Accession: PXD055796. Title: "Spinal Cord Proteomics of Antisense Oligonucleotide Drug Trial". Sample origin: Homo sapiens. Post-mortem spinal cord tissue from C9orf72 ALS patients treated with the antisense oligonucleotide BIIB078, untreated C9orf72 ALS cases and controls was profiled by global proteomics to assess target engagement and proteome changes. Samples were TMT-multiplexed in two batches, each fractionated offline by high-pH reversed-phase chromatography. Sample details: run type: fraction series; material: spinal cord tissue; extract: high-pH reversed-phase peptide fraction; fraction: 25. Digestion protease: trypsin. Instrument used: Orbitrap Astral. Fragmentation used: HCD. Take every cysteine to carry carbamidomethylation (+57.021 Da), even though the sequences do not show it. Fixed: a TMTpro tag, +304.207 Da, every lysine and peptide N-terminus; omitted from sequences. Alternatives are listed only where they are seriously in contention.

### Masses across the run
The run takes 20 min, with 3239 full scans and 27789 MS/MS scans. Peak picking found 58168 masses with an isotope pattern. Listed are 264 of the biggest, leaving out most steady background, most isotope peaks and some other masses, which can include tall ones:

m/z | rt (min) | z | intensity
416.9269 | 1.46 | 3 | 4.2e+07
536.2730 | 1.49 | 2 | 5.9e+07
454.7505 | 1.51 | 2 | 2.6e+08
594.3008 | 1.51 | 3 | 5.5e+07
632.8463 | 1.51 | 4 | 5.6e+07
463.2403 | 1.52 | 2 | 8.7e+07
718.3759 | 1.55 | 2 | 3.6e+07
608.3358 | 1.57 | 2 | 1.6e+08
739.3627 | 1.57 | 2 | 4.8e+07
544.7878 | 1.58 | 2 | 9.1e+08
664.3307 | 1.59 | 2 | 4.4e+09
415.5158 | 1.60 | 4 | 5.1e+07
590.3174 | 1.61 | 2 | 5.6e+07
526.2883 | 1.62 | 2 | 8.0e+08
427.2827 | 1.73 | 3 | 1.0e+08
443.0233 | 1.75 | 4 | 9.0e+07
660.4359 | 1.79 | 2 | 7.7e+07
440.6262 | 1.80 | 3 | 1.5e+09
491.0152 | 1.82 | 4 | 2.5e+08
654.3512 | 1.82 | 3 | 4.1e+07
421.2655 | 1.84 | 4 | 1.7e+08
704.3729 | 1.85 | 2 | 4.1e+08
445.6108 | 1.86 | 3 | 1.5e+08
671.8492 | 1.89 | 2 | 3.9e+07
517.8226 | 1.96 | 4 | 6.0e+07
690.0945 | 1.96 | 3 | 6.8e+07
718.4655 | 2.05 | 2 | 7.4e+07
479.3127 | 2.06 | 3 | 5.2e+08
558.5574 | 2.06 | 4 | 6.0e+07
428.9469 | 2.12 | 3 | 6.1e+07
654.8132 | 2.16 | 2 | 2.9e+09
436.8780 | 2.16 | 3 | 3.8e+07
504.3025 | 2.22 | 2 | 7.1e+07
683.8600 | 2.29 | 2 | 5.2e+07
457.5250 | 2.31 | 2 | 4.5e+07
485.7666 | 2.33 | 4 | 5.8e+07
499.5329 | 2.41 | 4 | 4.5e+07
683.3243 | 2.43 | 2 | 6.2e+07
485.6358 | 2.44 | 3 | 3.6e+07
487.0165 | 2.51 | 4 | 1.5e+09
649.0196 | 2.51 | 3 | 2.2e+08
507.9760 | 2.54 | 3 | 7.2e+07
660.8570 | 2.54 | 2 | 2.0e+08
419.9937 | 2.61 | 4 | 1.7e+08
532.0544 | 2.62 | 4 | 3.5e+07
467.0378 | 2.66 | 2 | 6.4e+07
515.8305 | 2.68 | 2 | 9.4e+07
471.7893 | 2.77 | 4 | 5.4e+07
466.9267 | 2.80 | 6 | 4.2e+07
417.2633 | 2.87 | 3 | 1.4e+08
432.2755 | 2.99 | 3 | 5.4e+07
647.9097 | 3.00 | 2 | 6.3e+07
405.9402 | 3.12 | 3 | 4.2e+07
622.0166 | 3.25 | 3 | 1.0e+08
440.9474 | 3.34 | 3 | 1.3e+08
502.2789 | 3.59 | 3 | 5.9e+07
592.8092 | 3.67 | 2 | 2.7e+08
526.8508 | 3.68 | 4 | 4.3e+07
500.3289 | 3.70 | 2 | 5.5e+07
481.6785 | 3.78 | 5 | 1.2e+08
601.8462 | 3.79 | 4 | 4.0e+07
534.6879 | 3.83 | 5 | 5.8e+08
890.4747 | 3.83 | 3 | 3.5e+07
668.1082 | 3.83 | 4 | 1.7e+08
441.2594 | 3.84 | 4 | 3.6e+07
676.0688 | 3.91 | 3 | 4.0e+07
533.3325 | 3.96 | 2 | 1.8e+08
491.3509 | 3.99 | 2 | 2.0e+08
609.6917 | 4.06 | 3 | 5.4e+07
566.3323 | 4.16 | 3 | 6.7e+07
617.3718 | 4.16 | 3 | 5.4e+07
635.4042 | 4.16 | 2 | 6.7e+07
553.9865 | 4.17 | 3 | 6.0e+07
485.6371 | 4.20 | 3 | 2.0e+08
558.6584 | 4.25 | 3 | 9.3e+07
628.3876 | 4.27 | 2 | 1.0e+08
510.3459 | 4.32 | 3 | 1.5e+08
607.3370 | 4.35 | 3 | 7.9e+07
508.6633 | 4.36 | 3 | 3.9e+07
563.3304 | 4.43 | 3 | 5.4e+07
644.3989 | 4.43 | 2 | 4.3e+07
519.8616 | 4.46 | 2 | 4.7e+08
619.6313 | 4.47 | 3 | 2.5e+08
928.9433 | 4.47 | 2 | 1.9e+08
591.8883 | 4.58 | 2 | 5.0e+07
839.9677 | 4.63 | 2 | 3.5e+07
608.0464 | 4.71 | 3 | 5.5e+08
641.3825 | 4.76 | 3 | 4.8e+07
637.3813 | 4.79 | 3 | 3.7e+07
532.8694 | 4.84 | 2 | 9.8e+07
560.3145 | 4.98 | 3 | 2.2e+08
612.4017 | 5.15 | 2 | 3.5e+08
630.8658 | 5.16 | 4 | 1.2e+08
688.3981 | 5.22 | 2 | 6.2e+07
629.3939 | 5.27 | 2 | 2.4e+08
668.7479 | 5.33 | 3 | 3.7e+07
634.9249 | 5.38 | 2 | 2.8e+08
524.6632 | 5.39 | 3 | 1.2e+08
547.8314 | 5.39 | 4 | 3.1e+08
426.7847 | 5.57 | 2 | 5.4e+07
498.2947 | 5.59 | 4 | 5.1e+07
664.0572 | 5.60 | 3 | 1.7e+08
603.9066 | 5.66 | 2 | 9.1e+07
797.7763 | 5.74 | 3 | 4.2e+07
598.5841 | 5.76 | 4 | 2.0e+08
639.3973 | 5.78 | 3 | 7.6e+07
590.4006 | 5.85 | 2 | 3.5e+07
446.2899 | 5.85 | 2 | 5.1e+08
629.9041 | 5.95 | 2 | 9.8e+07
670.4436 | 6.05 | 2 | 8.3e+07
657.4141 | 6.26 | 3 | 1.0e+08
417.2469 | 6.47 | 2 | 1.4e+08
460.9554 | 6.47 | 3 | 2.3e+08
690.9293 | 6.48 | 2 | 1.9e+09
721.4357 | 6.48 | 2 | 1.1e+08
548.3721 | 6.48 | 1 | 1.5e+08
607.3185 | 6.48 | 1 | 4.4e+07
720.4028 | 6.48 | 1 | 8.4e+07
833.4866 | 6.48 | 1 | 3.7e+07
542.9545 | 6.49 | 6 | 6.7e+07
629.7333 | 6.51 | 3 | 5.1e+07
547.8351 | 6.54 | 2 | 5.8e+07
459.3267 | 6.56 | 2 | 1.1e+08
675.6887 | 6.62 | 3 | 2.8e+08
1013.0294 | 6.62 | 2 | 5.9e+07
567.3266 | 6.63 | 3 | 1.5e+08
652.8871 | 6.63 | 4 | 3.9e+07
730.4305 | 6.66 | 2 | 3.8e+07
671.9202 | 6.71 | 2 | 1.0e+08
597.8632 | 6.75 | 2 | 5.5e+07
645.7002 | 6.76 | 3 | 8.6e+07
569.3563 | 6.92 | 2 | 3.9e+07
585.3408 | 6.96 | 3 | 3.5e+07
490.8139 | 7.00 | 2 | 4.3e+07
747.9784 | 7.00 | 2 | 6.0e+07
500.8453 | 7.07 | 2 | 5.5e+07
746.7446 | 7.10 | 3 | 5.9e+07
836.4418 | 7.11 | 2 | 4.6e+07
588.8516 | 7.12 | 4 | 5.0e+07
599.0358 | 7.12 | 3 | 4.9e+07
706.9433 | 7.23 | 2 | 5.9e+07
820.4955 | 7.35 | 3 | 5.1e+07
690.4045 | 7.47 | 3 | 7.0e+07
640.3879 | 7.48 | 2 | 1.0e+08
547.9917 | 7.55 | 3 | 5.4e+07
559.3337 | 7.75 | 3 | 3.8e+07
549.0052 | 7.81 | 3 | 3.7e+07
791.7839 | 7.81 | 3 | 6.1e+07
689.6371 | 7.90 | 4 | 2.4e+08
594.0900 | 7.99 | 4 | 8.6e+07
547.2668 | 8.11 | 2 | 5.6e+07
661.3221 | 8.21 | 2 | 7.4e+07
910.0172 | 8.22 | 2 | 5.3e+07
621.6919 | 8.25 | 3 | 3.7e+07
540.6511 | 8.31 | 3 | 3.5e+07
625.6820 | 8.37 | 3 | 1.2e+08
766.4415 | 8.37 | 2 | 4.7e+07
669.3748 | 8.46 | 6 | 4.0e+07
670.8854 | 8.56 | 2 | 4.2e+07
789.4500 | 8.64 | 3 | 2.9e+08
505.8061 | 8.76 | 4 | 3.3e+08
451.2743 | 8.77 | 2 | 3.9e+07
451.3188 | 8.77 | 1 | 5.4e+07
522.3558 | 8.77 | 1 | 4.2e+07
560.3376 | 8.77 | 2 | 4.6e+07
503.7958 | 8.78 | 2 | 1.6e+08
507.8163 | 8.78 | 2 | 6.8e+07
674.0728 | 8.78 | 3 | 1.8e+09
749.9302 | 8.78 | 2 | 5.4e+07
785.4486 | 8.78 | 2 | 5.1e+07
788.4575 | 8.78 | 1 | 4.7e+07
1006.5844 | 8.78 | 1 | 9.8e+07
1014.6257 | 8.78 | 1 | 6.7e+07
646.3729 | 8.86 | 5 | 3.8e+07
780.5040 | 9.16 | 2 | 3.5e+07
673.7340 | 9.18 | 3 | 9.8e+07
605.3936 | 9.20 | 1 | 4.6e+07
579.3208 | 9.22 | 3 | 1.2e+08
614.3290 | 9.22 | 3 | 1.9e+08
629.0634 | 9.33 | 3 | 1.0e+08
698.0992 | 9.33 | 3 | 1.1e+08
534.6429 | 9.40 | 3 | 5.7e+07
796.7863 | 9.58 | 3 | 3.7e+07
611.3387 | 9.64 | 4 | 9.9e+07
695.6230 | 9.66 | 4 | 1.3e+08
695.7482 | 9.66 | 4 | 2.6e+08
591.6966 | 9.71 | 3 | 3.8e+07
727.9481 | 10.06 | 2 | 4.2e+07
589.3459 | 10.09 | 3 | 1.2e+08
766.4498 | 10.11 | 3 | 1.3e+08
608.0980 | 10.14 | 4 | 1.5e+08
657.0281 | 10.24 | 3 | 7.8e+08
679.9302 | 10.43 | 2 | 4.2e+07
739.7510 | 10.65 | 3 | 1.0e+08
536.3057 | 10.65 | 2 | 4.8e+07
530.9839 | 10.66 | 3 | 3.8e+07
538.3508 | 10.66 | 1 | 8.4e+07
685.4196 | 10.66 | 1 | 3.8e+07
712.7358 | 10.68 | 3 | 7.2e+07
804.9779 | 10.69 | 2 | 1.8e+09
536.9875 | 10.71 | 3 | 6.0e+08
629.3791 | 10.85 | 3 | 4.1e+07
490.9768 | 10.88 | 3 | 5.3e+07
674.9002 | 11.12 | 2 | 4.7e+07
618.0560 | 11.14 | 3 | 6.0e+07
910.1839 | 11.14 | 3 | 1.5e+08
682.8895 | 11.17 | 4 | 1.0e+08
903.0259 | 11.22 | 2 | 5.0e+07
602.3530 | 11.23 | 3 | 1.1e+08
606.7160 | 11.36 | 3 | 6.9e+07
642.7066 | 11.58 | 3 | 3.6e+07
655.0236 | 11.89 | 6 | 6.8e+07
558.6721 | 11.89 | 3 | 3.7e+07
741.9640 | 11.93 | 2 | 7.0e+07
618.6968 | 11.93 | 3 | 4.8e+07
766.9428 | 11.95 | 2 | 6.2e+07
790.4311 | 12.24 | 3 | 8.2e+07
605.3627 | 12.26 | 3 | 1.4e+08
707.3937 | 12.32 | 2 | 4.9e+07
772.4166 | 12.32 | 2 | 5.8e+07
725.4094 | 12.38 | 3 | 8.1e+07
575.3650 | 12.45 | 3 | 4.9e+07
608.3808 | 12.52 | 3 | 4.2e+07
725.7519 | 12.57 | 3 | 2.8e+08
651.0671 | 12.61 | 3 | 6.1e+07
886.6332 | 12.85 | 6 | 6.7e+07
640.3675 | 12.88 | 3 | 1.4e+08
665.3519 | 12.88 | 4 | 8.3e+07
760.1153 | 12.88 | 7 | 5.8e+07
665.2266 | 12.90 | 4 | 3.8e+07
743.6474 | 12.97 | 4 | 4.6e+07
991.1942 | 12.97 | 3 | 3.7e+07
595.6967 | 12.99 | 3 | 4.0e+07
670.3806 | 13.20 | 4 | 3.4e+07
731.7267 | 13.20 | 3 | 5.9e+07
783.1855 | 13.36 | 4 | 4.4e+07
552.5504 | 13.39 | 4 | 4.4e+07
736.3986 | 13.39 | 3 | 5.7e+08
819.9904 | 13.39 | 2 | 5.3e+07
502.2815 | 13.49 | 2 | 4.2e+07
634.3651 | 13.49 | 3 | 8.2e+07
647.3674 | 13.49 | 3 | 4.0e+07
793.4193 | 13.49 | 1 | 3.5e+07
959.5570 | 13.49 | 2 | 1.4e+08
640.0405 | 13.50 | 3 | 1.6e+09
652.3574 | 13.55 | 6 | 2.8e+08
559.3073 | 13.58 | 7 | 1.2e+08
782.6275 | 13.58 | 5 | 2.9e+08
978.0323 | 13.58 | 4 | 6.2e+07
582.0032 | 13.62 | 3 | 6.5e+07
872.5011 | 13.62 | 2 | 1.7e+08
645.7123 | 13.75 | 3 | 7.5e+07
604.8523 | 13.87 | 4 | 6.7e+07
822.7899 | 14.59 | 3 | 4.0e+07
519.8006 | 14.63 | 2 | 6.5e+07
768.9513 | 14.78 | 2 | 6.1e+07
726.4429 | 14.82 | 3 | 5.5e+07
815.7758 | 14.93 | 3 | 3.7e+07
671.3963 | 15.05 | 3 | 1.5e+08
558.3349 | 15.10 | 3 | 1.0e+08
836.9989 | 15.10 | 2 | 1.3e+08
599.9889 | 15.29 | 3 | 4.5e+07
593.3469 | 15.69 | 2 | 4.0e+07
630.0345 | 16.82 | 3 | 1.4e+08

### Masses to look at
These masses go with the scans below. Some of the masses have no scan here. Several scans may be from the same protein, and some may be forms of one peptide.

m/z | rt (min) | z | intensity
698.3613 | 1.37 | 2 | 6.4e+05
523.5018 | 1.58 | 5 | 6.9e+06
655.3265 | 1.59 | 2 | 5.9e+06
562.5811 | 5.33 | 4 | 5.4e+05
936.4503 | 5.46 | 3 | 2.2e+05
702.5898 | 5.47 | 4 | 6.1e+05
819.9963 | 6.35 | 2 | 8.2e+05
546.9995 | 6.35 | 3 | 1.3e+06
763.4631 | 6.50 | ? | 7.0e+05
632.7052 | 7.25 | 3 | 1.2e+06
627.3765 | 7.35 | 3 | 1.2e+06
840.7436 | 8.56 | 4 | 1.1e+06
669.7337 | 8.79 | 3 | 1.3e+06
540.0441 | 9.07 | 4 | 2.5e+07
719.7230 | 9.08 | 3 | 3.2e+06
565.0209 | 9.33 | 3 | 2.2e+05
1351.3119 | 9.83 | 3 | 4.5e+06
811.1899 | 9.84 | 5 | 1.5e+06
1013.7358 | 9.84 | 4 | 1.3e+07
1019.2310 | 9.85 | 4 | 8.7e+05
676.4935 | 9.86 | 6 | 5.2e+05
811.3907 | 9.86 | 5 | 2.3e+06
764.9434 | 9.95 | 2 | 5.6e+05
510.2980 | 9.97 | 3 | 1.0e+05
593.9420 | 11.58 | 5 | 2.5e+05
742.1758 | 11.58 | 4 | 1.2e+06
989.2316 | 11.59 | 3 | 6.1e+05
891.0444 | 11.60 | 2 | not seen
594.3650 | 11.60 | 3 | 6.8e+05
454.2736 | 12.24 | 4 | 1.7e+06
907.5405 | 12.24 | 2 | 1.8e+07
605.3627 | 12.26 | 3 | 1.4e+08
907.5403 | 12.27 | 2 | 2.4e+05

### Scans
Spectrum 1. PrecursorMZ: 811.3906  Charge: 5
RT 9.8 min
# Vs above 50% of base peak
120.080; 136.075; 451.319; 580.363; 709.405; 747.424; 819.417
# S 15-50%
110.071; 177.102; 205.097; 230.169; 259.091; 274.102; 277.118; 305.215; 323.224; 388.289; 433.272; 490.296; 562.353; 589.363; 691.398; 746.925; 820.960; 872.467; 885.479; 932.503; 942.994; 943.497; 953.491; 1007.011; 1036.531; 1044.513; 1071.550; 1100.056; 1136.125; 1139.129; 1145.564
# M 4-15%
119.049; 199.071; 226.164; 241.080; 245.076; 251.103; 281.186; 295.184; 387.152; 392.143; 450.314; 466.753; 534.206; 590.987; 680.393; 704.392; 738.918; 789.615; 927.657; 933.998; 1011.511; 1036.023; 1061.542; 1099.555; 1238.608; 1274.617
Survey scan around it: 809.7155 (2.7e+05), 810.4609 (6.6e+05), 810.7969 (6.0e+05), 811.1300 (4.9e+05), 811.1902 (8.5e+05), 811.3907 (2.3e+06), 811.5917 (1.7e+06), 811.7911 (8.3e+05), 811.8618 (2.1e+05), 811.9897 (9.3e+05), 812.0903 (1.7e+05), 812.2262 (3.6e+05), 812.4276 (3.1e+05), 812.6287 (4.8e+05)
Peaks accounted for: 451.319 = y1 | 226.164 = y1++ | 580.363 = y2 | 709.405 = y3 | 872.467 = y4 | 1044.513 = y6 | 1145.564 = y7 | 1274.617 = y8 | 433.272 = b1 | 490.296 = b2 | 589.363 = b3 | 704.392 = b4 | 819.417 = b5 | 932.503 = b6 | 1061.542 = b7 | 747.424 = b8++ | 820.960 = b9++ | 885.479 = b10++ | 942.994 = b11++ | 1036.023 = b13++ | 1071.550 = b14++ | 1100.056 = b15++ | 562.353 = y2-H2O | 691.398 = y3-H2O | 738.918 = b8-NH3++ | 933.998 = b11-H2O++ | 177.102 = internal GF-CO | 205.097 = internal GF | 241.080 = internal EE-H2O | 245.076 = internal ED | 259.091 = internal EE | 274.102 = internal TGD | 277.118 = internal FE | 387.152 = internal GVDD | 392.143 = internal FED | 120.080 = F immonium | 136.075 = Y immonium | 305.215 = cleaved tag | 943.497 = b11++ isotope | 1036.531 = b13++ isotope
Leading candidate: QGVDDIEKFEDEGAGFEESSETGDYEEK picked at isotope +1
Estimated confidence: very strong
Lower-ranked matches: n/a
From: Microtubule-associated protein 1B (MAP1B, P46821)

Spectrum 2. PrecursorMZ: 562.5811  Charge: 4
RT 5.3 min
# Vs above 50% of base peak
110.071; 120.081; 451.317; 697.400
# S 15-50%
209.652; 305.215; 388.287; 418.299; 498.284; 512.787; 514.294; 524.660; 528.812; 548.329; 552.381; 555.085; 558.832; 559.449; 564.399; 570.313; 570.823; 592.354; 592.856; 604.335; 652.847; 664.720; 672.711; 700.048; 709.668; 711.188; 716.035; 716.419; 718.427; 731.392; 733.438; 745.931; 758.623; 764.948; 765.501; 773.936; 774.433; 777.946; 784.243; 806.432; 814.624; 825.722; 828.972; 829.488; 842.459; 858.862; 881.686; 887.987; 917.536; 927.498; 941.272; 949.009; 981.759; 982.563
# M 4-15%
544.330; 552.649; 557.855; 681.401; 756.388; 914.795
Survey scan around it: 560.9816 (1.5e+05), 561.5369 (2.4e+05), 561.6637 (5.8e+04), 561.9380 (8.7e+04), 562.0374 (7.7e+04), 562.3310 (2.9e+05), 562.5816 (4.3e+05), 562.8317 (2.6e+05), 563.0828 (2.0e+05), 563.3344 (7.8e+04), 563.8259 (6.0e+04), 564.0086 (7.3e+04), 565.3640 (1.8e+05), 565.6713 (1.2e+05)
Peaks accounted for: 451.317 = y1 | 564.399 = y2 | 917.536 = y5 | 604.335 = b3 | 592.354 = b5++ | 716.419 = b7++ | 773.936 = b8++ | 842.459 = b9++ | 110.071 = H immonium | 120.081 = F immonium | 305.215 = cleaved tag | 592.856 = b5++ isotope | 774.433 = b8++ isotope
Leading candidate: NANFKFTDHLK
Estimated confidence: very strong
Lower-ranked matches: n/a
From: Haptoglobin (HP, P00738)

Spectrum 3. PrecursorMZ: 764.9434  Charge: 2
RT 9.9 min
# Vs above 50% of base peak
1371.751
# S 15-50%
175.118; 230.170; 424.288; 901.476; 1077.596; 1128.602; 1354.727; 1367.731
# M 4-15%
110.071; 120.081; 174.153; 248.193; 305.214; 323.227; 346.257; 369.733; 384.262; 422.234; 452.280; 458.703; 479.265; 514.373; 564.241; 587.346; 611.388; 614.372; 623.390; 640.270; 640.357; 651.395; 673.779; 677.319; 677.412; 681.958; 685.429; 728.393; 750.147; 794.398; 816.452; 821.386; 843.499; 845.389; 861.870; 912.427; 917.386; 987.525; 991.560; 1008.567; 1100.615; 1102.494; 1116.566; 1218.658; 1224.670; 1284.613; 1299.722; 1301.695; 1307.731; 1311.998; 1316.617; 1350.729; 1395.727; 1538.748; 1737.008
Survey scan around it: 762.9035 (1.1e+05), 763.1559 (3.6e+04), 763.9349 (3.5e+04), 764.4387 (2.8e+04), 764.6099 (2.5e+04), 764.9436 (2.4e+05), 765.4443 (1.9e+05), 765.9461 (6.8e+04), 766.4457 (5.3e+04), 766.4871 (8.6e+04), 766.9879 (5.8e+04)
Peaks accounted for: 175.118 = y1 | 514.373 = y4 | 685.429 = y6 | 843.499 = y8 | 1077.596 = y10 | 452.280 = b1 | 901.476 = b6 | 1128.602 = b8 | 384.262 = y3-NH3 | 611.388 = y5-NH3 | 1224.670 = b9-NH3 | 424.288 = a1 | 587.346 = a2 | 120.081 = F immonium | 305.214 = cleaved tag
Leading candidate: FYAGTGNLLLR
Estimated confidence: very strong
Lower-ranked matches: n/a
From: Coatomer subunit alpha (COPA, P53621)

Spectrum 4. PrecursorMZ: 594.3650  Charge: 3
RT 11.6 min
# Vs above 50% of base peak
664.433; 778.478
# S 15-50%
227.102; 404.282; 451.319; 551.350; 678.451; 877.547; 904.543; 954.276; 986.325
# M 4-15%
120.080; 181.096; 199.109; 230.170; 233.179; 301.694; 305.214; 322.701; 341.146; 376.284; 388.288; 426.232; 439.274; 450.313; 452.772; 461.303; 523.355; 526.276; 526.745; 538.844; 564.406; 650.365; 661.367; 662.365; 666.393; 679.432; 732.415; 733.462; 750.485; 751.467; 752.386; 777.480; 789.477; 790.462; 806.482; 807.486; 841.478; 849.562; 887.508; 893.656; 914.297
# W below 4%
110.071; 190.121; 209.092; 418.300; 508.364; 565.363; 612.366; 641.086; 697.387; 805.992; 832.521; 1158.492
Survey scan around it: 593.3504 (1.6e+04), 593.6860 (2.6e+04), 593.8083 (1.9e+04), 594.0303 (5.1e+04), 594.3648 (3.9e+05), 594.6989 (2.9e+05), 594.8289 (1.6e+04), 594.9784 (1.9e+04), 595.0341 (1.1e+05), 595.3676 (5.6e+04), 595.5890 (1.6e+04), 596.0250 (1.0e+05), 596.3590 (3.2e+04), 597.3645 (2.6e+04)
Peaks accounted for: 451.319 = y1 | 564.406 = y2 | 678.451 = y3 | 807.486 = y4 | 904.543 = y5 | 452.772 = y5++ | 404.282 = b1 | 551.350 = b2 | 664.433 = b3 | 778.478 = b4 | 877.547 = b5 | 789.477 = y4-H2O | 790.462 = y4-NH3 | 887.508 = y5-NH3 | 376.284 = a1 | 523.355 = a2 | 750.485 = a4 | 199.109 = internal PE-CO | 209.092 = internal PE-H2O | 227.102 = internal PE | 341.146 = internal PEN | 120.080 = F immonium | 305.214 = cleaved tag
Leading candidate: VFLNVPENLK
Estimated confidence: very strong
Lower-ranked matches: n/a
From: Microtubule-associated protein 1B (MAP1B, P46821)

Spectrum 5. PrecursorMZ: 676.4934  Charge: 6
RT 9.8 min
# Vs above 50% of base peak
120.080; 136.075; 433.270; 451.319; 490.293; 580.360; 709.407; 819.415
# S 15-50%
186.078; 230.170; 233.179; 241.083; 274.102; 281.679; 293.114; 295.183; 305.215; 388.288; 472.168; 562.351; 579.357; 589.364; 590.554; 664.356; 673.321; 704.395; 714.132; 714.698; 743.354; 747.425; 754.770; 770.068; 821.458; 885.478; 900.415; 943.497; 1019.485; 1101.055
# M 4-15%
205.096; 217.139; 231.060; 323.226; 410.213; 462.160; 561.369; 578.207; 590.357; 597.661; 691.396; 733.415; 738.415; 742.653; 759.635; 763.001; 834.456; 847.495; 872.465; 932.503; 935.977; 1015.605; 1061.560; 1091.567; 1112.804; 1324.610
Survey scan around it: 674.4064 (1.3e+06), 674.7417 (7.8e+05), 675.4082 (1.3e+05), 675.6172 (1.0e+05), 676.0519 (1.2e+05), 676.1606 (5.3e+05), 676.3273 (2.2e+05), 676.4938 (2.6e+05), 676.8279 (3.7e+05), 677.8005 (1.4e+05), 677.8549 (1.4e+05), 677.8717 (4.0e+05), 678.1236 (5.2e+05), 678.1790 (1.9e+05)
Peaks accounted for: 451.319 = y1 | 580.360 = y2 | 709.407 = y3 | 872.465 = y4 | 433.270 = b1 | 490.293 = b2 | 589.364 = b3 | 704.395 = b4 | 819.415 = b5 | 932.503 = b6 | 747.425 = b8++ | 885.478 = b10++ | 562.351 = y2-H2O | 281.679 = y2-H2O++ | 691.396 = y3-H2O | 738.415 = b8-H2O++ | 561.369 = a3 | 673.321 = p-NH3^6 | 205.096 = internal GF | 231.060 = internal DD | 274.102 = internal TGD | 293.114 = internal YE | 120.080 = F immonium | 136.075 = Y immonium | 305.215 = cleaved tag
Leading candidate: QGVDDIEKFEDEGAGFEESSETGDYEEK picked at isotope +2
Estimated confidence: strong
Lower-ranked matches: n/a
From: Microtubule-associated protein 1B (MAP1B, P46821)

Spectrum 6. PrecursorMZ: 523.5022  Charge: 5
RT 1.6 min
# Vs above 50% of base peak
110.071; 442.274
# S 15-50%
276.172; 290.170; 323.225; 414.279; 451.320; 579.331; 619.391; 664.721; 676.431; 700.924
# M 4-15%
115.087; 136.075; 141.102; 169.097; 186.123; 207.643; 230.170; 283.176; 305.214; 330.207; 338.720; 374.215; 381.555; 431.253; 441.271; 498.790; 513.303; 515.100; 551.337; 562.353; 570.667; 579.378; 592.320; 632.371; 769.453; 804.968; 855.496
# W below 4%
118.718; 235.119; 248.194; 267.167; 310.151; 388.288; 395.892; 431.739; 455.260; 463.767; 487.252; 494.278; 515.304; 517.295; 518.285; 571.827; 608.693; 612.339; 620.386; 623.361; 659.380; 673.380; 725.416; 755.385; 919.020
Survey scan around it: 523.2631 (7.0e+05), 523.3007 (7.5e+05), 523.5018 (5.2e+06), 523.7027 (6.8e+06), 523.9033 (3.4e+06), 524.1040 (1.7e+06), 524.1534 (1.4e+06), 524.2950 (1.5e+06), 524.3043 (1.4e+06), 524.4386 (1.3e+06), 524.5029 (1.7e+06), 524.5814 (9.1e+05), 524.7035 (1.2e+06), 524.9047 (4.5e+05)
Peaks accounted for: none
Leading candidate: none found

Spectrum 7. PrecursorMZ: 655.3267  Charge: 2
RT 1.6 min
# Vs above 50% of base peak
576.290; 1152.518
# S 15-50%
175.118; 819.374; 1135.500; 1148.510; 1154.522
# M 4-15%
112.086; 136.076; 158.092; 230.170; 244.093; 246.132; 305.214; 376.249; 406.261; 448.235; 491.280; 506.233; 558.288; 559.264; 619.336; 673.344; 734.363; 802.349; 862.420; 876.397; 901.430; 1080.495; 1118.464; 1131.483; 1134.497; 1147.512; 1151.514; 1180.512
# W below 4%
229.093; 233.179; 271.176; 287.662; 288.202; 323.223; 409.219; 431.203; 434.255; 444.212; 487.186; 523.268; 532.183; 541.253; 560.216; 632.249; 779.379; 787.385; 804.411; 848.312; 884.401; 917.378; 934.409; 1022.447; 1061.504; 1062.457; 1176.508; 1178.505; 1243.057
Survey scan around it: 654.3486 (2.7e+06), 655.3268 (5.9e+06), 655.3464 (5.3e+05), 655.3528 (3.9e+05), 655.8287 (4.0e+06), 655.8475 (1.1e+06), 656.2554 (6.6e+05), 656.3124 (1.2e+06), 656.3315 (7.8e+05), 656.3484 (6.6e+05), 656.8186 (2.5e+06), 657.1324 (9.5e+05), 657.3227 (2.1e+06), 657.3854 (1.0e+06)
Peaks accounted for: 175.118 = y1 | 288.202 = y2 | 448.235 = y3 | 576.290 = y4 | 819.374 = y6 | 934.409 = y7 | 376.249 = b1 | 491.280 = b2 | 619.336 = b3 | 734.363 = b4 | 862.420 = b5 | 1022.447 = b6 | 158.092 = y1-NH3 | 271.176 = y2-NH3 | 431.203 = y3-NH3 | 559.264 = y4-NH3 | 802.349 = y6-NH3 | 917.378 = y7-NH3 | 532.183 = internal QDQC | 112.086 = R-NH3 immonium | 305.214 = cleaved tag
Leading candidate: ADQDQCIR
Estimated confidence: very strong
Lower-ranked matches: n/a
From: Haptoglobin (HP, P00738)

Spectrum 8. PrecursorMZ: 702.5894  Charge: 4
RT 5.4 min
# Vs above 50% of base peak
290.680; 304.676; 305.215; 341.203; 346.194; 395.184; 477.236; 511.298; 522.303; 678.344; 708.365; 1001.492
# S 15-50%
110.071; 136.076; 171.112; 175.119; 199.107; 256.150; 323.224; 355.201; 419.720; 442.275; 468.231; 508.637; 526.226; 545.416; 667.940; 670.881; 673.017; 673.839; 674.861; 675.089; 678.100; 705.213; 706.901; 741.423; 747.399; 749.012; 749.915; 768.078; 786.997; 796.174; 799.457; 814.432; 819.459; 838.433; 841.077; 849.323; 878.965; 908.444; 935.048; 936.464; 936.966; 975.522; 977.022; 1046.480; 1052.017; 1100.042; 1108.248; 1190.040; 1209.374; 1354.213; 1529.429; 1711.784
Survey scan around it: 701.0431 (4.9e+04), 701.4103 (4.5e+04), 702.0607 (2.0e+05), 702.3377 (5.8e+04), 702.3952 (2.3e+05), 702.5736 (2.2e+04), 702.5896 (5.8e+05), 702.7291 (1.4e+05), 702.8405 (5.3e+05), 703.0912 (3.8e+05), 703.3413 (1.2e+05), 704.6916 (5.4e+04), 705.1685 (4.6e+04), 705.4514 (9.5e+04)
Peaks accounted for: 175.119 = y1 | 522.303 = y4 | 708.365 = y6 | 908.444 = y8 | 670.881 = y9++ | 749.915 = y11++ | 814.432 = y12++ | 878.965 = y13++ | 936.464 = y14++ | 1100.042 = y17++ | 442.275 = b1 | 526.226 = b6++ | 511.298 = b2-H3PO4 | 256.150 = b2-H3PO4++ | 304.676 = b3-H3PO4++ | 355.201 = b4-H3PO4++ | 395.184 = b4-H2O++ | 838.433 = b5-H3PO4 | 419.720 = b5-H3PO4++ | 477.236 = b6-H3PO4++ | 936.966 = b12-H3PO4++ | 1001.492 = b13-H3PO4++ | 678.100 = p-H3PO4++++ | 171.112 = internal PT-CO | 199.107 = internal PT | 110.071 = H immonium | 136.076 = Y immonium | 305.215 = cleaved tag
Leading candidate: HS[Phospho]PTEDEESAKAEADAYIR
Estimated confidence: very strong
Lower-ranked matches: n/a
From: Microtubule-associated protein 1B (MAP1B, P46821)

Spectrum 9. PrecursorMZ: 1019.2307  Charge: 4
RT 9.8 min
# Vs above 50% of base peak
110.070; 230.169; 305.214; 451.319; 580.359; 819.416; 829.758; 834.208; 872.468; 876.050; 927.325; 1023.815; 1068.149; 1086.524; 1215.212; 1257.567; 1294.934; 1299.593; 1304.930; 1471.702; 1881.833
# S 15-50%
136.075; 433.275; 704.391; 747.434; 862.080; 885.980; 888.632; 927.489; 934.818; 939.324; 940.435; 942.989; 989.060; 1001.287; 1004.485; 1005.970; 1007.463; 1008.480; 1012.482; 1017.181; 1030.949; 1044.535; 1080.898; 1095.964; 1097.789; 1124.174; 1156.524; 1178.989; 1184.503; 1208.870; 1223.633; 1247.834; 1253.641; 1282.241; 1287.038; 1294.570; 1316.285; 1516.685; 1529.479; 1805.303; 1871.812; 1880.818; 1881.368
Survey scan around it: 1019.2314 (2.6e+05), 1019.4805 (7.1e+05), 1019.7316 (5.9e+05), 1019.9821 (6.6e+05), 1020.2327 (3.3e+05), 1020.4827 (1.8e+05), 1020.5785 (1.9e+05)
Peaks accounted for: 451.319 = y1 | 580.359 = y2 | 872.468 = y4 | 1044.535 = y6 | 1030.949 = y16++ | 1124.174 = y24+++ | 433.275 = b1 | 704.391 = b4 | 819.416 = b5 | 747.434 = b8++ | 942.989 = b11++ | 136.075 = Y immonium | 305.214 = cleaved tag
Leading candidate: QGVDDIEKFEDEGAGFEESSETGDYEEK, carrying a sodium ion in place of a proton (+21.982 Da) at an undetermined site
Estimated confidence: weak
Lower-ranked matches: n/a
From: Microtubule-associated protein 1B (MAP1B, P46821), if the peptide is right

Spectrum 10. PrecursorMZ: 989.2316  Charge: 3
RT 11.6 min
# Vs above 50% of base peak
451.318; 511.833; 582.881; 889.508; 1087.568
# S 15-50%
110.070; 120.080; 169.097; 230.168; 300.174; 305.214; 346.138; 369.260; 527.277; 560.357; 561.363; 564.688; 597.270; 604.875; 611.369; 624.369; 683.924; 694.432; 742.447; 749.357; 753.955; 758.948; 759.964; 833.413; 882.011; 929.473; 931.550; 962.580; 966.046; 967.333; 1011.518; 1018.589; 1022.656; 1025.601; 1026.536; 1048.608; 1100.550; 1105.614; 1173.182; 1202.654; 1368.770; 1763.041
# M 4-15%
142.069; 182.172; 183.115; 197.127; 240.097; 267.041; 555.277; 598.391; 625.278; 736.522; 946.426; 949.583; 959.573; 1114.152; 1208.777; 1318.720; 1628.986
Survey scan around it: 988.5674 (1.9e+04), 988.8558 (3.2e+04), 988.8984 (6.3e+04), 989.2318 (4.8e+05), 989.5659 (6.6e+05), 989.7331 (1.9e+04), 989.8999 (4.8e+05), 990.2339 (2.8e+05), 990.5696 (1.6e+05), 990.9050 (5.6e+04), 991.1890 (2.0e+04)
Peaks accounted for: 451.318 = y1 | 598.391 = y2 | 742.447 = y4 | 889.508 = y5 | 1318.720 = y9 | 369.260 = b1++ | 1022.656 = b4 | 511.833 = b4++ | 561.363 = b5++ | 604.875 = b6++ | 1763.041 = b11 | 882.011 = b11++ | 931.550 = b12++ | 1087.568 = y7-NH3 | 758.948 = b9-H2O++ | 966.046 = b13-H2O++ | 555.277 = internal PTQID | 120.080 = F immonium | 305.214 = cleaved tag
Leading candidate: KLGDVSPTQIDVSQFGSFK
Estimated confidence: very strong
Lower-ranked matches: n/a
From: Microtubule-associated protein 1B (MAP1B, P46821)

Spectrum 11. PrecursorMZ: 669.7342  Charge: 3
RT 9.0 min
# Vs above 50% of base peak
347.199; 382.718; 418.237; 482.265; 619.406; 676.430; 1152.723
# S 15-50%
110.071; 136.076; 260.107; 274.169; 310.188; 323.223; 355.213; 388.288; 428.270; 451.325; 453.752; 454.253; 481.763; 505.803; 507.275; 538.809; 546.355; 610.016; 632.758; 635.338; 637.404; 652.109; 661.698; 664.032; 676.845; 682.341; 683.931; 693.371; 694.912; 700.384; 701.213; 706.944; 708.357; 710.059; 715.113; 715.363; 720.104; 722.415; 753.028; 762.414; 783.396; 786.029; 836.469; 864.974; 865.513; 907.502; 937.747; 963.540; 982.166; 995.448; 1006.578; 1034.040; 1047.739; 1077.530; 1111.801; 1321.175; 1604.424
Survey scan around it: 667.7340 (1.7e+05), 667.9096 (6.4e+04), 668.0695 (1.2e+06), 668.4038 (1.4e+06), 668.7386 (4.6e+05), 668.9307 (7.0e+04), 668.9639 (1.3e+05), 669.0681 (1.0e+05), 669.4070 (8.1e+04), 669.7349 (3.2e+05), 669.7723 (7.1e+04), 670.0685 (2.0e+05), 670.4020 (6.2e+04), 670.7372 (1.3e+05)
Peaks accounted for: 451.325 = y1 | 619.406 = y3 | 676.430 = y4 | 546.355 = b3 | 963.540 = b8
Leading candidate: AAVM[Oxidation]AAAGIAAIGPAK
Estimated confidence: moderate
Lower-ranked matches: n/a
From: Microtubule-associated protein 1B (MAP1B, P46821), if the peptide is right

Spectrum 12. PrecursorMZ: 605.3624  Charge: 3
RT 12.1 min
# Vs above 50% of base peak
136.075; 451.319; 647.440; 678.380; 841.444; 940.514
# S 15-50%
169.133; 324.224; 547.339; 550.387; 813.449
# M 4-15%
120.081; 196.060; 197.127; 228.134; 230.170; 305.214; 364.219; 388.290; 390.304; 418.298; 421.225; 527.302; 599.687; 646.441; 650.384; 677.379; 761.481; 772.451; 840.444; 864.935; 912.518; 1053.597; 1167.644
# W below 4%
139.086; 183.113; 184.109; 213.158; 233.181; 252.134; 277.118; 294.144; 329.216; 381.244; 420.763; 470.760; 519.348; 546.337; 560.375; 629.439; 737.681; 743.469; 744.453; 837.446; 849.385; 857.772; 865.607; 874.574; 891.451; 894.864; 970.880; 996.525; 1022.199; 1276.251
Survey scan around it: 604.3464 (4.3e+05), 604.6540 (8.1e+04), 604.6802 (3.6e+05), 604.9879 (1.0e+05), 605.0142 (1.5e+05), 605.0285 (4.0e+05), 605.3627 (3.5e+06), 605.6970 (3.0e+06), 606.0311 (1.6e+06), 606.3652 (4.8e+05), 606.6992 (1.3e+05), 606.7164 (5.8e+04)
Peaks accounted for: 451.319 = y1 | 550.387 = y2 | 647.440 = y3 | 324.224 = y3++ | 761.481 = y4 | 381.244 = y4++ | 874.574 = y5 | 418.298 = b1 | 547.339 = b2 | 678.380 = b3 | 841.444 = b4 | 940.514 = b5 | 1053.597 = b6 | 1167.644 = b7 | 743.469 = y4-H2O | 744.453 = y4-NH3 | 390.304 = a1 | 519.348 = a2 | 650.384 = a3 | 813.449 = a4 | 912.518 = a5 | 599.687 = p-NH3+++ | 169.133 = internal PV-CO | 197.127 = internal PV | 213.158 = internal VL | 228.134 = internal LN | 136.075 = Y immonium | 305.214 = cleaved tag
Leading candidate: LEMYVLNPVK
Estimated confidence: very strong
Lower-ranked matches: n/a
From: Microtubule-associated protein 1B (MAP1B, P46821)

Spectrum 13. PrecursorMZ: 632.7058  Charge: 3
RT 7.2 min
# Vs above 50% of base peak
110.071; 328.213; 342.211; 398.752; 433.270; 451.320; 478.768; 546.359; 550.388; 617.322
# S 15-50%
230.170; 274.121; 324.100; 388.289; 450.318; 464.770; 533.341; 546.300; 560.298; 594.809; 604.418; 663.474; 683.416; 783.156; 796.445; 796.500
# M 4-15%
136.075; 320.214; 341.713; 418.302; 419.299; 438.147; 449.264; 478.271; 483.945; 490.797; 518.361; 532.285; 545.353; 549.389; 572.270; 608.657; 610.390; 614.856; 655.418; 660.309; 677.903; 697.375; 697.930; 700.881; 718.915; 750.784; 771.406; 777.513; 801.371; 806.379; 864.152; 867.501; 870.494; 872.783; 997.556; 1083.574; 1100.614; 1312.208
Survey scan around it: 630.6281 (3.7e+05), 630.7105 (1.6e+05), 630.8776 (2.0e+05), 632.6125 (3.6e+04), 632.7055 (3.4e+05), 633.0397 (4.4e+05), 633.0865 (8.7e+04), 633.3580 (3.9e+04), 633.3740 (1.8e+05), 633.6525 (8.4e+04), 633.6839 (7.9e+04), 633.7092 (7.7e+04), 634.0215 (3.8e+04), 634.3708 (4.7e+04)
Peaks accounted for: 451.320 = y1 | 550.388 = y2 | 663.474 = y3 | 777.513 = y4 | 1100.614 = y6 | 433.270 = b1 | 546.359 = b2 | 683.416 = b3 | 342.211 = b3++ | 796.500 = b4 | 398.752 = b4++ | 478.768 = b5++ | 560.298 = b6++ | 617.322 = b7++ | 1083.574 = y6-NH3 | 518.361 = a2 | 655.418 = a3 | 274.121 = internal LC | 324.100 = internal CY | 438.147 = internal CYN | 110.071 = H immonium | 136.075 = Y immonium
Leading candidate: QLHLCYNIVK
Estimated confidence: very strong
Lower-ranked matches: n/a
From: Peptide-N(4)-(N-acetyl-beta-glucosaminyl)asparagine amidase (NGLY1, Q96IV0)

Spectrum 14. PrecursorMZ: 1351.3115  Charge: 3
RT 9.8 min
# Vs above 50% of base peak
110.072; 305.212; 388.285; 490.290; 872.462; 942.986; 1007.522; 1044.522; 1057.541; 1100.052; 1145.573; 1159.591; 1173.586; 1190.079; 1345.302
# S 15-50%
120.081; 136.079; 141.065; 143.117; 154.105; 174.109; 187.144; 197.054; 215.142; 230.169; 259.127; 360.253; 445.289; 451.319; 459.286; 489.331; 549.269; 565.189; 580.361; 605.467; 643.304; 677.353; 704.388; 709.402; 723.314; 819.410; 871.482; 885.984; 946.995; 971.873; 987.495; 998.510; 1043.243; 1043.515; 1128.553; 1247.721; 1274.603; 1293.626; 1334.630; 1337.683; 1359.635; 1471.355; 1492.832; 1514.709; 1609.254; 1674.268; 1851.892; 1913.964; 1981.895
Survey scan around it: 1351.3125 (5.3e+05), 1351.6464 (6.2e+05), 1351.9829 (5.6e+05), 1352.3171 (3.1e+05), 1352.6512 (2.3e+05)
Peaks accounted for: 451.319 = y1 | 580.361 = y2 | 709.402 = y3 | 872.462 = y4 | 987.495 = y5 | 1044.522 = y6 | 1145.573 = y7 | 1274.603 = y8 | 1981.895 = y15 | 490.290 = b2 | 704.388 = b4 | 819.410 = b5 | 942.986 = b11++ | 1007.522 = b12++ | 1100.052 = b15++ | 1173.586 = b16++ | 1128.553 = y7-NH3 | 1043.515 = b7-H2O | 998.510 = b12-H2O++ | 1293.626 = b18-H2O++ | 1345.302 = p-H2O+++ | 120.081 = F immonium | 305.212 = cleaved tag
Leading candidate: QGVDDIEKFEDEGAGFEESSETGDYEEK
Estimated confidence: very strong
Lower-ranked matches: n/a
From: Microtubule-associated protein 1B (MAP1B, P46821)

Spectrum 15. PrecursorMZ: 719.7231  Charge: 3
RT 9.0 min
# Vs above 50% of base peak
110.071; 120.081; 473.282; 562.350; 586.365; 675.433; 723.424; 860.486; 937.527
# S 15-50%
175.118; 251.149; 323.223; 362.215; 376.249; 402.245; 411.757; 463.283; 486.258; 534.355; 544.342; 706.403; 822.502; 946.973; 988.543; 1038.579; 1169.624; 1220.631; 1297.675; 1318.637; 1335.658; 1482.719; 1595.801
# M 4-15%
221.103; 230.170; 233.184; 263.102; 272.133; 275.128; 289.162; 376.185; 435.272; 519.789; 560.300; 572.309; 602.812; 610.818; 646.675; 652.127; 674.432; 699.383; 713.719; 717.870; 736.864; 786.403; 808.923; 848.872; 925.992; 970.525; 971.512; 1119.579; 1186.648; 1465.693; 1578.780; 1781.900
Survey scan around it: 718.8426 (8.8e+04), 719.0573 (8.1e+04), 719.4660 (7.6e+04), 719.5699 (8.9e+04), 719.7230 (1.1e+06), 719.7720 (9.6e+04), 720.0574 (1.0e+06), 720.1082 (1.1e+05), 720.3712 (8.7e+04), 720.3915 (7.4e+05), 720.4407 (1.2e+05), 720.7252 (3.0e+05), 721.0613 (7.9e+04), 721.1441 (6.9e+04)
Peaks accounted for: 175.118 = y1 | 289.162 = y2 | 402.245 = y3 | 473.282 = y4 | 586.365 = y5 | 723.424 = y6 | 362.215 = y6++ | 860.486 = y7 | 988.543 = y8 | 1119.579 = y9 | 560.300 = y9++ | 1220.631 = y10 | 610.818 = y10++ | 1335.658 = y11 | 1482.719 = y12 | 1595.801 = y13 | 1781.900 = y15 | 376.249 = b1 | 463.283 = b2 | 562.350 = b3 | 675.433 = b4 | 822.502 = b5 | 937.527 = b6 | 1038.579 = b7 | 1169.624 = b8 | 1297.675 = b9 | 717.870 = b10++ | 786.403 = b11++ | 272.133 = y2-NH3 | 706.403 = y6-NH3 | 971.512 = y8-NH3 | 486.258 = y8-NH3++ | 1318.637 = y11-NH3 | 1465.693 = y12-NH3 | 1578.780 = y13-NH3 | 544.342 = b3-H2O | 925.992 = b14-H2O++ | 534.355 = a3 | 713.719 = p-H2O+++ | 251.149 = internal HL | 263.102 = internal FD | 376.185 = internal LFD | 435.272 = internal HLAL | 110.071 = H immonium | 120.081 = F immonium
Leading candidate: ASVLFDTMQHHLALNR
Estimated confidence: very strong
Lower-ranked matches: n/a
From: Microtubule-associated protein 1B (MAP1B, P46821)

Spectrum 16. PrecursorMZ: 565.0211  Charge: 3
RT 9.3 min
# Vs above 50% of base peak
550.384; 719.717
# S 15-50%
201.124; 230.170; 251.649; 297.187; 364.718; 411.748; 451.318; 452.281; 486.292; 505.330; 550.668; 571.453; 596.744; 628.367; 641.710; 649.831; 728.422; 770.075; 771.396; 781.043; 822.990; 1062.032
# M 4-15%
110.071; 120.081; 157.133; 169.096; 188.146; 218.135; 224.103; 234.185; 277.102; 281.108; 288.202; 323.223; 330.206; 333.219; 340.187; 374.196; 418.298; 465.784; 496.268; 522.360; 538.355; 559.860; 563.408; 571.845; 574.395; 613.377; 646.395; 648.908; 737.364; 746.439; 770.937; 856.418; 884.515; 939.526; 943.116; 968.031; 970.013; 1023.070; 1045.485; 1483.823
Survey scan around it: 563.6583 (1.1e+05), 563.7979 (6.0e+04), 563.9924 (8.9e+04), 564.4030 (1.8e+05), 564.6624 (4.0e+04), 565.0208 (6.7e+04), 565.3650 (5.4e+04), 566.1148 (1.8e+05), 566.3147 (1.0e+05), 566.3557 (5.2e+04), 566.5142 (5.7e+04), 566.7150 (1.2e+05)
Peaks accounted for: 451.318 = y1 | 550.384 = y2 | 505.330 = b2 | 746.439 = b5 | 728.422 = b5-H2O | 574.395 = a3
Leading candidate: SLPGSLANVVK
Estimated confidence: strong
Lower-ranked matches: n/a
From: Multimerin-1 (MMRN1, Q13201)

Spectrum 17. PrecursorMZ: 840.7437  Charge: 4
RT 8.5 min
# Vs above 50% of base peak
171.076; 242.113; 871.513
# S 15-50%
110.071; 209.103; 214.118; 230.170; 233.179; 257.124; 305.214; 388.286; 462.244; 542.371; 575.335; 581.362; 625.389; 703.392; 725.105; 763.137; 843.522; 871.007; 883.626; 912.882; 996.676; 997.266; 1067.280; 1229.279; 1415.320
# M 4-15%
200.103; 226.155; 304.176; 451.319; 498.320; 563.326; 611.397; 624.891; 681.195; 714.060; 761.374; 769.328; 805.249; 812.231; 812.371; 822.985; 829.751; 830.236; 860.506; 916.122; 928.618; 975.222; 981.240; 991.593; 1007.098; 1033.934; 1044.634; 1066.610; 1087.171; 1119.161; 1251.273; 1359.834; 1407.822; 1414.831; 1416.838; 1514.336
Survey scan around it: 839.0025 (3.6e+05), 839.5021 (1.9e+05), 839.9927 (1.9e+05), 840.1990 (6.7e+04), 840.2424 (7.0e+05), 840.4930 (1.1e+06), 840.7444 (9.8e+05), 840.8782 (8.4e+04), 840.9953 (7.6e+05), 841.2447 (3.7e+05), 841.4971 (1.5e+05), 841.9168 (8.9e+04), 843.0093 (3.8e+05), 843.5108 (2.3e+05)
Peaks accounted for: none
Leading candidate: unassigned

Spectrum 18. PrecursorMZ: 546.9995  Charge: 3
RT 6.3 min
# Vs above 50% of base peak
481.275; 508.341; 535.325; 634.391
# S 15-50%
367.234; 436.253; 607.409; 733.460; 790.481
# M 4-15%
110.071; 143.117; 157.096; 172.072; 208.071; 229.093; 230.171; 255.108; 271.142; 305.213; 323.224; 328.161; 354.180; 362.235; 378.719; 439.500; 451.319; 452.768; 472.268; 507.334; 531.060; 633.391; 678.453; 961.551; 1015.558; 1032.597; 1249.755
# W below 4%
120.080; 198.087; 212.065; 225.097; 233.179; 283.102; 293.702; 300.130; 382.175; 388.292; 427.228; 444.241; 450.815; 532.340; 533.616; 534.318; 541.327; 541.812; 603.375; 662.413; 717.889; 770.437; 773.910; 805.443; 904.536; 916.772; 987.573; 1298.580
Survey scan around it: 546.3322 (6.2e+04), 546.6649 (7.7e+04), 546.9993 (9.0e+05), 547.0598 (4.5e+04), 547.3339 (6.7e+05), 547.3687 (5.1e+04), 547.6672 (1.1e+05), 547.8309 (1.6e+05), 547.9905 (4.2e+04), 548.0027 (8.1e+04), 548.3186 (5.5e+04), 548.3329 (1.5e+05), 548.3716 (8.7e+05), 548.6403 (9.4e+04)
Peaks accounted for: 451.319 = y1 | 508.341 = y2 | 607.409 = y3 | 678.453 = y4 | 436.253 = b1 | 535.325 = b2 | 634.391 = b3 | 733.460 = b4 | 790.481 = b5 | 904.536 = b6 | 961.551 = b7 | 1032.597 = b8 | 1015.558 = b8-NH3 | 507.334 = a2 | 541.327 = p-NH3+++ | 157.096 = internal VG | 172.072 = internal GN | 229.093 = internal GNG | 271.142 = internal VGN | 300.130 = internal GNGA | 328.161 = internal VGNG | 305.213 = cleaved tag
Leading candidate: MVVVGNGAVGK
Estimated confidence: very strong
Lower-ranked matches: n/a
From: Ras-related protein Rab-23 (RAB23, Q9ULC3)

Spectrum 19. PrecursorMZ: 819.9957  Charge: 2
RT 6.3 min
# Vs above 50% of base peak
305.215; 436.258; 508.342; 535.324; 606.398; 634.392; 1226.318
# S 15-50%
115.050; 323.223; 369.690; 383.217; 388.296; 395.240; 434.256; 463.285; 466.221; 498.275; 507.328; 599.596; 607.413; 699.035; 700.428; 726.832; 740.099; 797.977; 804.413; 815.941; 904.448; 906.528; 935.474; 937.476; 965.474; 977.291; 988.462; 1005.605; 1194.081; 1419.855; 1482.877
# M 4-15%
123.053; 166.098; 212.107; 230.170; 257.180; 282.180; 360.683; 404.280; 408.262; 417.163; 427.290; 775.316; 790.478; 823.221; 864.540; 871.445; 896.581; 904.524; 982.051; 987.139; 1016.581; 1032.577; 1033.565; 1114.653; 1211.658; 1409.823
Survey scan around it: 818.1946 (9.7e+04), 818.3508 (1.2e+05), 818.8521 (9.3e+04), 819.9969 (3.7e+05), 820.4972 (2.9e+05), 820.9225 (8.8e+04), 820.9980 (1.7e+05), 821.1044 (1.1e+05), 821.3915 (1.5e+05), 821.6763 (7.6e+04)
Same neutral mass as scan 18, in a different charge state and at about the same time. Shared peaks include that scan's b1, b2, b3, b5, b6, b8, y2 and y3.
Peaks accounted for: 508.342 = y2 | 607.413 = y3 | 906.528 = y7 | 1005.605 = y8 | 436.258 = b1 | 535.324 = b2 | 634.392 = b3 | 790.478 = b5 | 904.524 = b6 | 1032.577 = b8 | 408.262 = a1 | 507.328 = a2 | 606.398 = a3 | 305.215 = cleaved tag
Leading candidate: MVVVGNGAVGK
Estimated confidence: very strong
Lower-ranked matches: n/a
From: Ras-related protein Rab-23 (RAB23, Q9ULC3)

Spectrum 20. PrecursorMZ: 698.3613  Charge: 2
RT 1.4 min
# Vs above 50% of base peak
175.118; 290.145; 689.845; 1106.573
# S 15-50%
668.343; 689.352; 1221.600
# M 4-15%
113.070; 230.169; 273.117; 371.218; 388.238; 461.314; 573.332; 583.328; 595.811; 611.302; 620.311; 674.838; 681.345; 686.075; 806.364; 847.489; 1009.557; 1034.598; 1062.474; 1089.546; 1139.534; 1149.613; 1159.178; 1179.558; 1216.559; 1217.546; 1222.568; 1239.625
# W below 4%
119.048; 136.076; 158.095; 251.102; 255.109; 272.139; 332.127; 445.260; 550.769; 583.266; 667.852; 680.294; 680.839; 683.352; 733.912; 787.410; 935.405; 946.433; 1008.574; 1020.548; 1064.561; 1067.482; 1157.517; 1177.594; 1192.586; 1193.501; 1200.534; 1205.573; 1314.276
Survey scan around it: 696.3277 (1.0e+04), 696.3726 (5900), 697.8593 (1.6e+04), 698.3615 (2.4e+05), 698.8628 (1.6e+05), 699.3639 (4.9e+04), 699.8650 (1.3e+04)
Peaks accounted for: 175.118 = y1 | 290.145 = y2 | 806.364 = y8 | 935.405 = y9 | 461.314 = b1 | 847.489 = b5 | 1106.573 = b8 | 1221.600 = b9 | 611.302 = b9++ | 158.095 = y1-NH3 | 273.117 = y2-NH3 | 573.332 = b2-NH3 | 1089.546 = b8-NH3 | 689.352 = p-H2O++ | 689.845 = p-NH3++
Leading candidate: RESVASGDDR
Estimated confidence: very strong
Lower-ranked matches: n/a
From: Microtubule-associated protein 1B (MAP1B, P46821)

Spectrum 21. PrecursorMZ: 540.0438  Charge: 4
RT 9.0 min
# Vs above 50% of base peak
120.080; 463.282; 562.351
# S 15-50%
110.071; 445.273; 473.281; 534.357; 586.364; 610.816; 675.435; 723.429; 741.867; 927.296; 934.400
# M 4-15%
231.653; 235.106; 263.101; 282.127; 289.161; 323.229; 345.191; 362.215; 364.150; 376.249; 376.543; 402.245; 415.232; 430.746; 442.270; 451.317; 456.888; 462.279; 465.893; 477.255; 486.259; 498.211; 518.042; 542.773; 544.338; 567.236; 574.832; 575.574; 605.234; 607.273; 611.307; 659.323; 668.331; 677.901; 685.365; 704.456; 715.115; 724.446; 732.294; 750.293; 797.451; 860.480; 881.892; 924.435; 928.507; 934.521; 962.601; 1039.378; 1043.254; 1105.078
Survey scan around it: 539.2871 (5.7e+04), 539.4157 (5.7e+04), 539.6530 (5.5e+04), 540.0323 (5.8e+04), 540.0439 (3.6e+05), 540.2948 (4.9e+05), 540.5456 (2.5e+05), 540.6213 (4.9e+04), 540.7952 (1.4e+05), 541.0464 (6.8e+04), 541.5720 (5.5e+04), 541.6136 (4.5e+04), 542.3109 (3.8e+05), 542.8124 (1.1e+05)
Same neutral mass as scan 15, in a different charge state and at about the same time. Shared peaks include that scan's y2, y3, y4, y5, y6, y6++, y7 and y10++.
Peaks accounted for: 289.161 = y2 | 402.245 = y3 | 473.281 = y4 | 586.364 = y5 | 723.429 = y6 | 362.215 = y6++ | 860.480 = y7 | 430.746 = y7++ | 610.816 = y10++ | 668.331 = y11++ | 741.867 = y12++ | 376.249 = b1 | 463.282 = b2 | 562.351 = b3 | 675.435 = b4 | 486.259 = y8-NH3++ | 659.323 = y11-H2O++ | 445.273 = b2-H2O | 544.338 = b3-H2O | 534.357 = a3 | 235.106 = internal FD-CO | 263.101 = internal FD | 364.150 = internal FDT | 498.211 = internal TMQH | 110.071 = H immonium | 120.080 = F immonium
Leading candidate: ASVLFDTMQHHLALNR
Estimated confidence: very strong
Lower-ranked matches: n/a
From: Microtubule-associated protein 1B (MAP1B, P46821)

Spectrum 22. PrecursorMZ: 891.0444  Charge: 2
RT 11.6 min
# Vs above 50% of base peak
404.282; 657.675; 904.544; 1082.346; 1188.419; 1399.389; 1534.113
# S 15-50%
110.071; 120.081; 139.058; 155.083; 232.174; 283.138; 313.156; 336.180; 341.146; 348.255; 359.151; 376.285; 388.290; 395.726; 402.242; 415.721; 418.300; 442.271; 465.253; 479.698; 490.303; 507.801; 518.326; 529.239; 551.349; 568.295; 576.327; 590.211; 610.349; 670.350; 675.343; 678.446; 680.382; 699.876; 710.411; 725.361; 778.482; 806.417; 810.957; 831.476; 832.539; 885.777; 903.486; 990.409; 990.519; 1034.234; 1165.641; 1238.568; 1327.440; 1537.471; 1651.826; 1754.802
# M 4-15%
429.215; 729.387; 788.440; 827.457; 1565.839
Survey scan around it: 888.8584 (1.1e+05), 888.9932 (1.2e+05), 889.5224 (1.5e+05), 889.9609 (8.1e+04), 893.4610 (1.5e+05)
The same neutral mass as scan 4, in a different charge state and at about the same time. Shared peaks include that scan's b1, b2, b4, y3 and y5.
Peaks accounted for: 678.446 = y3 | 904.544 = y5 | 404.282 = b1 | 551.349 = b2 | 778.482 = b4 | 376.285 = a1 | 120.081 = F immonium
Leading candidate: VFLNVPENLK
Estimated confidence: weak
Lower-ranked matches: n/a
From: Microtubule-associated protein 1B (MAP1B, P46821), if the peptide is right

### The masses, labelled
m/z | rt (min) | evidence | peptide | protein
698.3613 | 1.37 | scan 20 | RESVASGDDR | MAP1B
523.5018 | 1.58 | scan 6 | unassigned | -
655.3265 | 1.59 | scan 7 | ADQDQCIR | HP
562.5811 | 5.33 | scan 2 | NANFKFTDHLK | HP
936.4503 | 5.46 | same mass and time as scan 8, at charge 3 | HS[Phospho]PTEDEESAKAEADAYIR | MAP1B
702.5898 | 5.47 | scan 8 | HS[Phospho]PTEDEESAKAEADAYIR | MAP1B
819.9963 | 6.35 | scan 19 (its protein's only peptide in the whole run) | MVVVGNGAVGK | RAB23 (rests on one peptide)
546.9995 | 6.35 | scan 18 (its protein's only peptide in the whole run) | MVVVGNGAVGK | RAB23 (rests on one peptide)
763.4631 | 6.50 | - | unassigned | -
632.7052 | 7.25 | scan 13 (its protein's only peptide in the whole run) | QLHLCYNIVK | NGLY1 (rests on one peptide)
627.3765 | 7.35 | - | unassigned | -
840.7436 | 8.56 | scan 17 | unassigned | -
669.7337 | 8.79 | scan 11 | AAVM[Oxidation]AAAGIAAIGPAK (uncertain) | MAP1B, if the peptide is right
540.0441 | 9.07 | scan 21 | ASVLFDTMQHHLALNR | MAP1B
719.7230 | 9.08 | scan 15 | ASVLFDTMQHHLALNR | MAP1B
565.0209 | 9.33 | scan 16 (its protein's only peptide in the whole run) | SLPGSLANVVK | MMRN1 (rests on one peptide)
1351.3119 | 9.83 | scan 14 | QGVDDIEKFEDEGAGFEESSETGDYEEK | MAP1B
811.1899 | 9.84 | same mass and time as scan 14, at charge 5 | QGVDDIEKFEDEGAGFEESSETGDYEEK | MAP1B
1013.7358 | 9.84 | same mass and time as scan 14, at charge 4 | QGVDDIEKFEDEGAGFEESSETGDYEEK | MAP1B
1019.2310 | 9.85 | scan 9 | QGVDDIEKFEDEGAGFEESSETGDYEEK plus a sodium ion in place of a proton (+21.982 Da), site not determined (only a guess) | MAP1B, if the peptide is right
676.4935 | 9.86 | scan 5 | QGVDDIEKFEDEGAGFEESSETGDYEEK picked at isotope +2 | MAP1B
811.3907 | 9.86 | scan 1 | QGVDDIEKFEDEGAGFEESSETGDYEEK picked at isotope +1 | MAP1B
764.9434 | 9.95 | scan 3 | FYAGTGNLLLR | COPA
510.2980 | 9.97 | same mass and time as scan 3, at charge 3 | FYAGTGNLLLR | COPA
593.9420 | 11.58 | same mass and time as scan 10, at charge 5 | KLGDVSPTQIDVSQFGSFK | MAP1B
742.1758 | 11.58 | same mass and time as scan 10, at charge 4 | KLGDVSPTQIDVSQFGSFK | MAP1B
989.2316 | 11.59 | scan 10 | KLGDVSPTQIDVSQFGSFK | MAP1B
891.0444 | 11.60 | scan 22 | VFLNVPENLK (uncertain) | MAP1B, if the peptide is right
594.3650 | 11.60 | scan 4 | VFLNVPENLK | MAP1B
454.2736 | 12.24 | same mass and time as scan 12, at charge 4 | LEMYVLNPVK | MAP1B
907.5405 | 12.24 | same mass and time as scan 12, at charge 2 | LEMYVLNPVK | MAP1B
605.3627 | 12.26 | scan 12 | LEMYVLNPVK | MAP1B
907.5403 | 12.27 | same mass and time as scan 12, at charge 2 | LEMYVLNPVK | MAP1B

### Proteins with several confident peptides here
- Scans 1, 4, 5, 8, 10, 12, 14, 15, 20 and 21: 7 peptides of Microtubule-associated protein 1B (MAP1B, P46821). These scans cover residues 357-366, 420-429, 918-945, 969-987, 990-999, 1496-1514 and 1834-1849 of its 2468 residues. Scans 9, 11 and 22 may belong here too.
- Scans 2 and 7: 2 peptides of Haptoglobin (HP, P00738). These scans cover residues 287-297 and 304-311 of its 406 residues.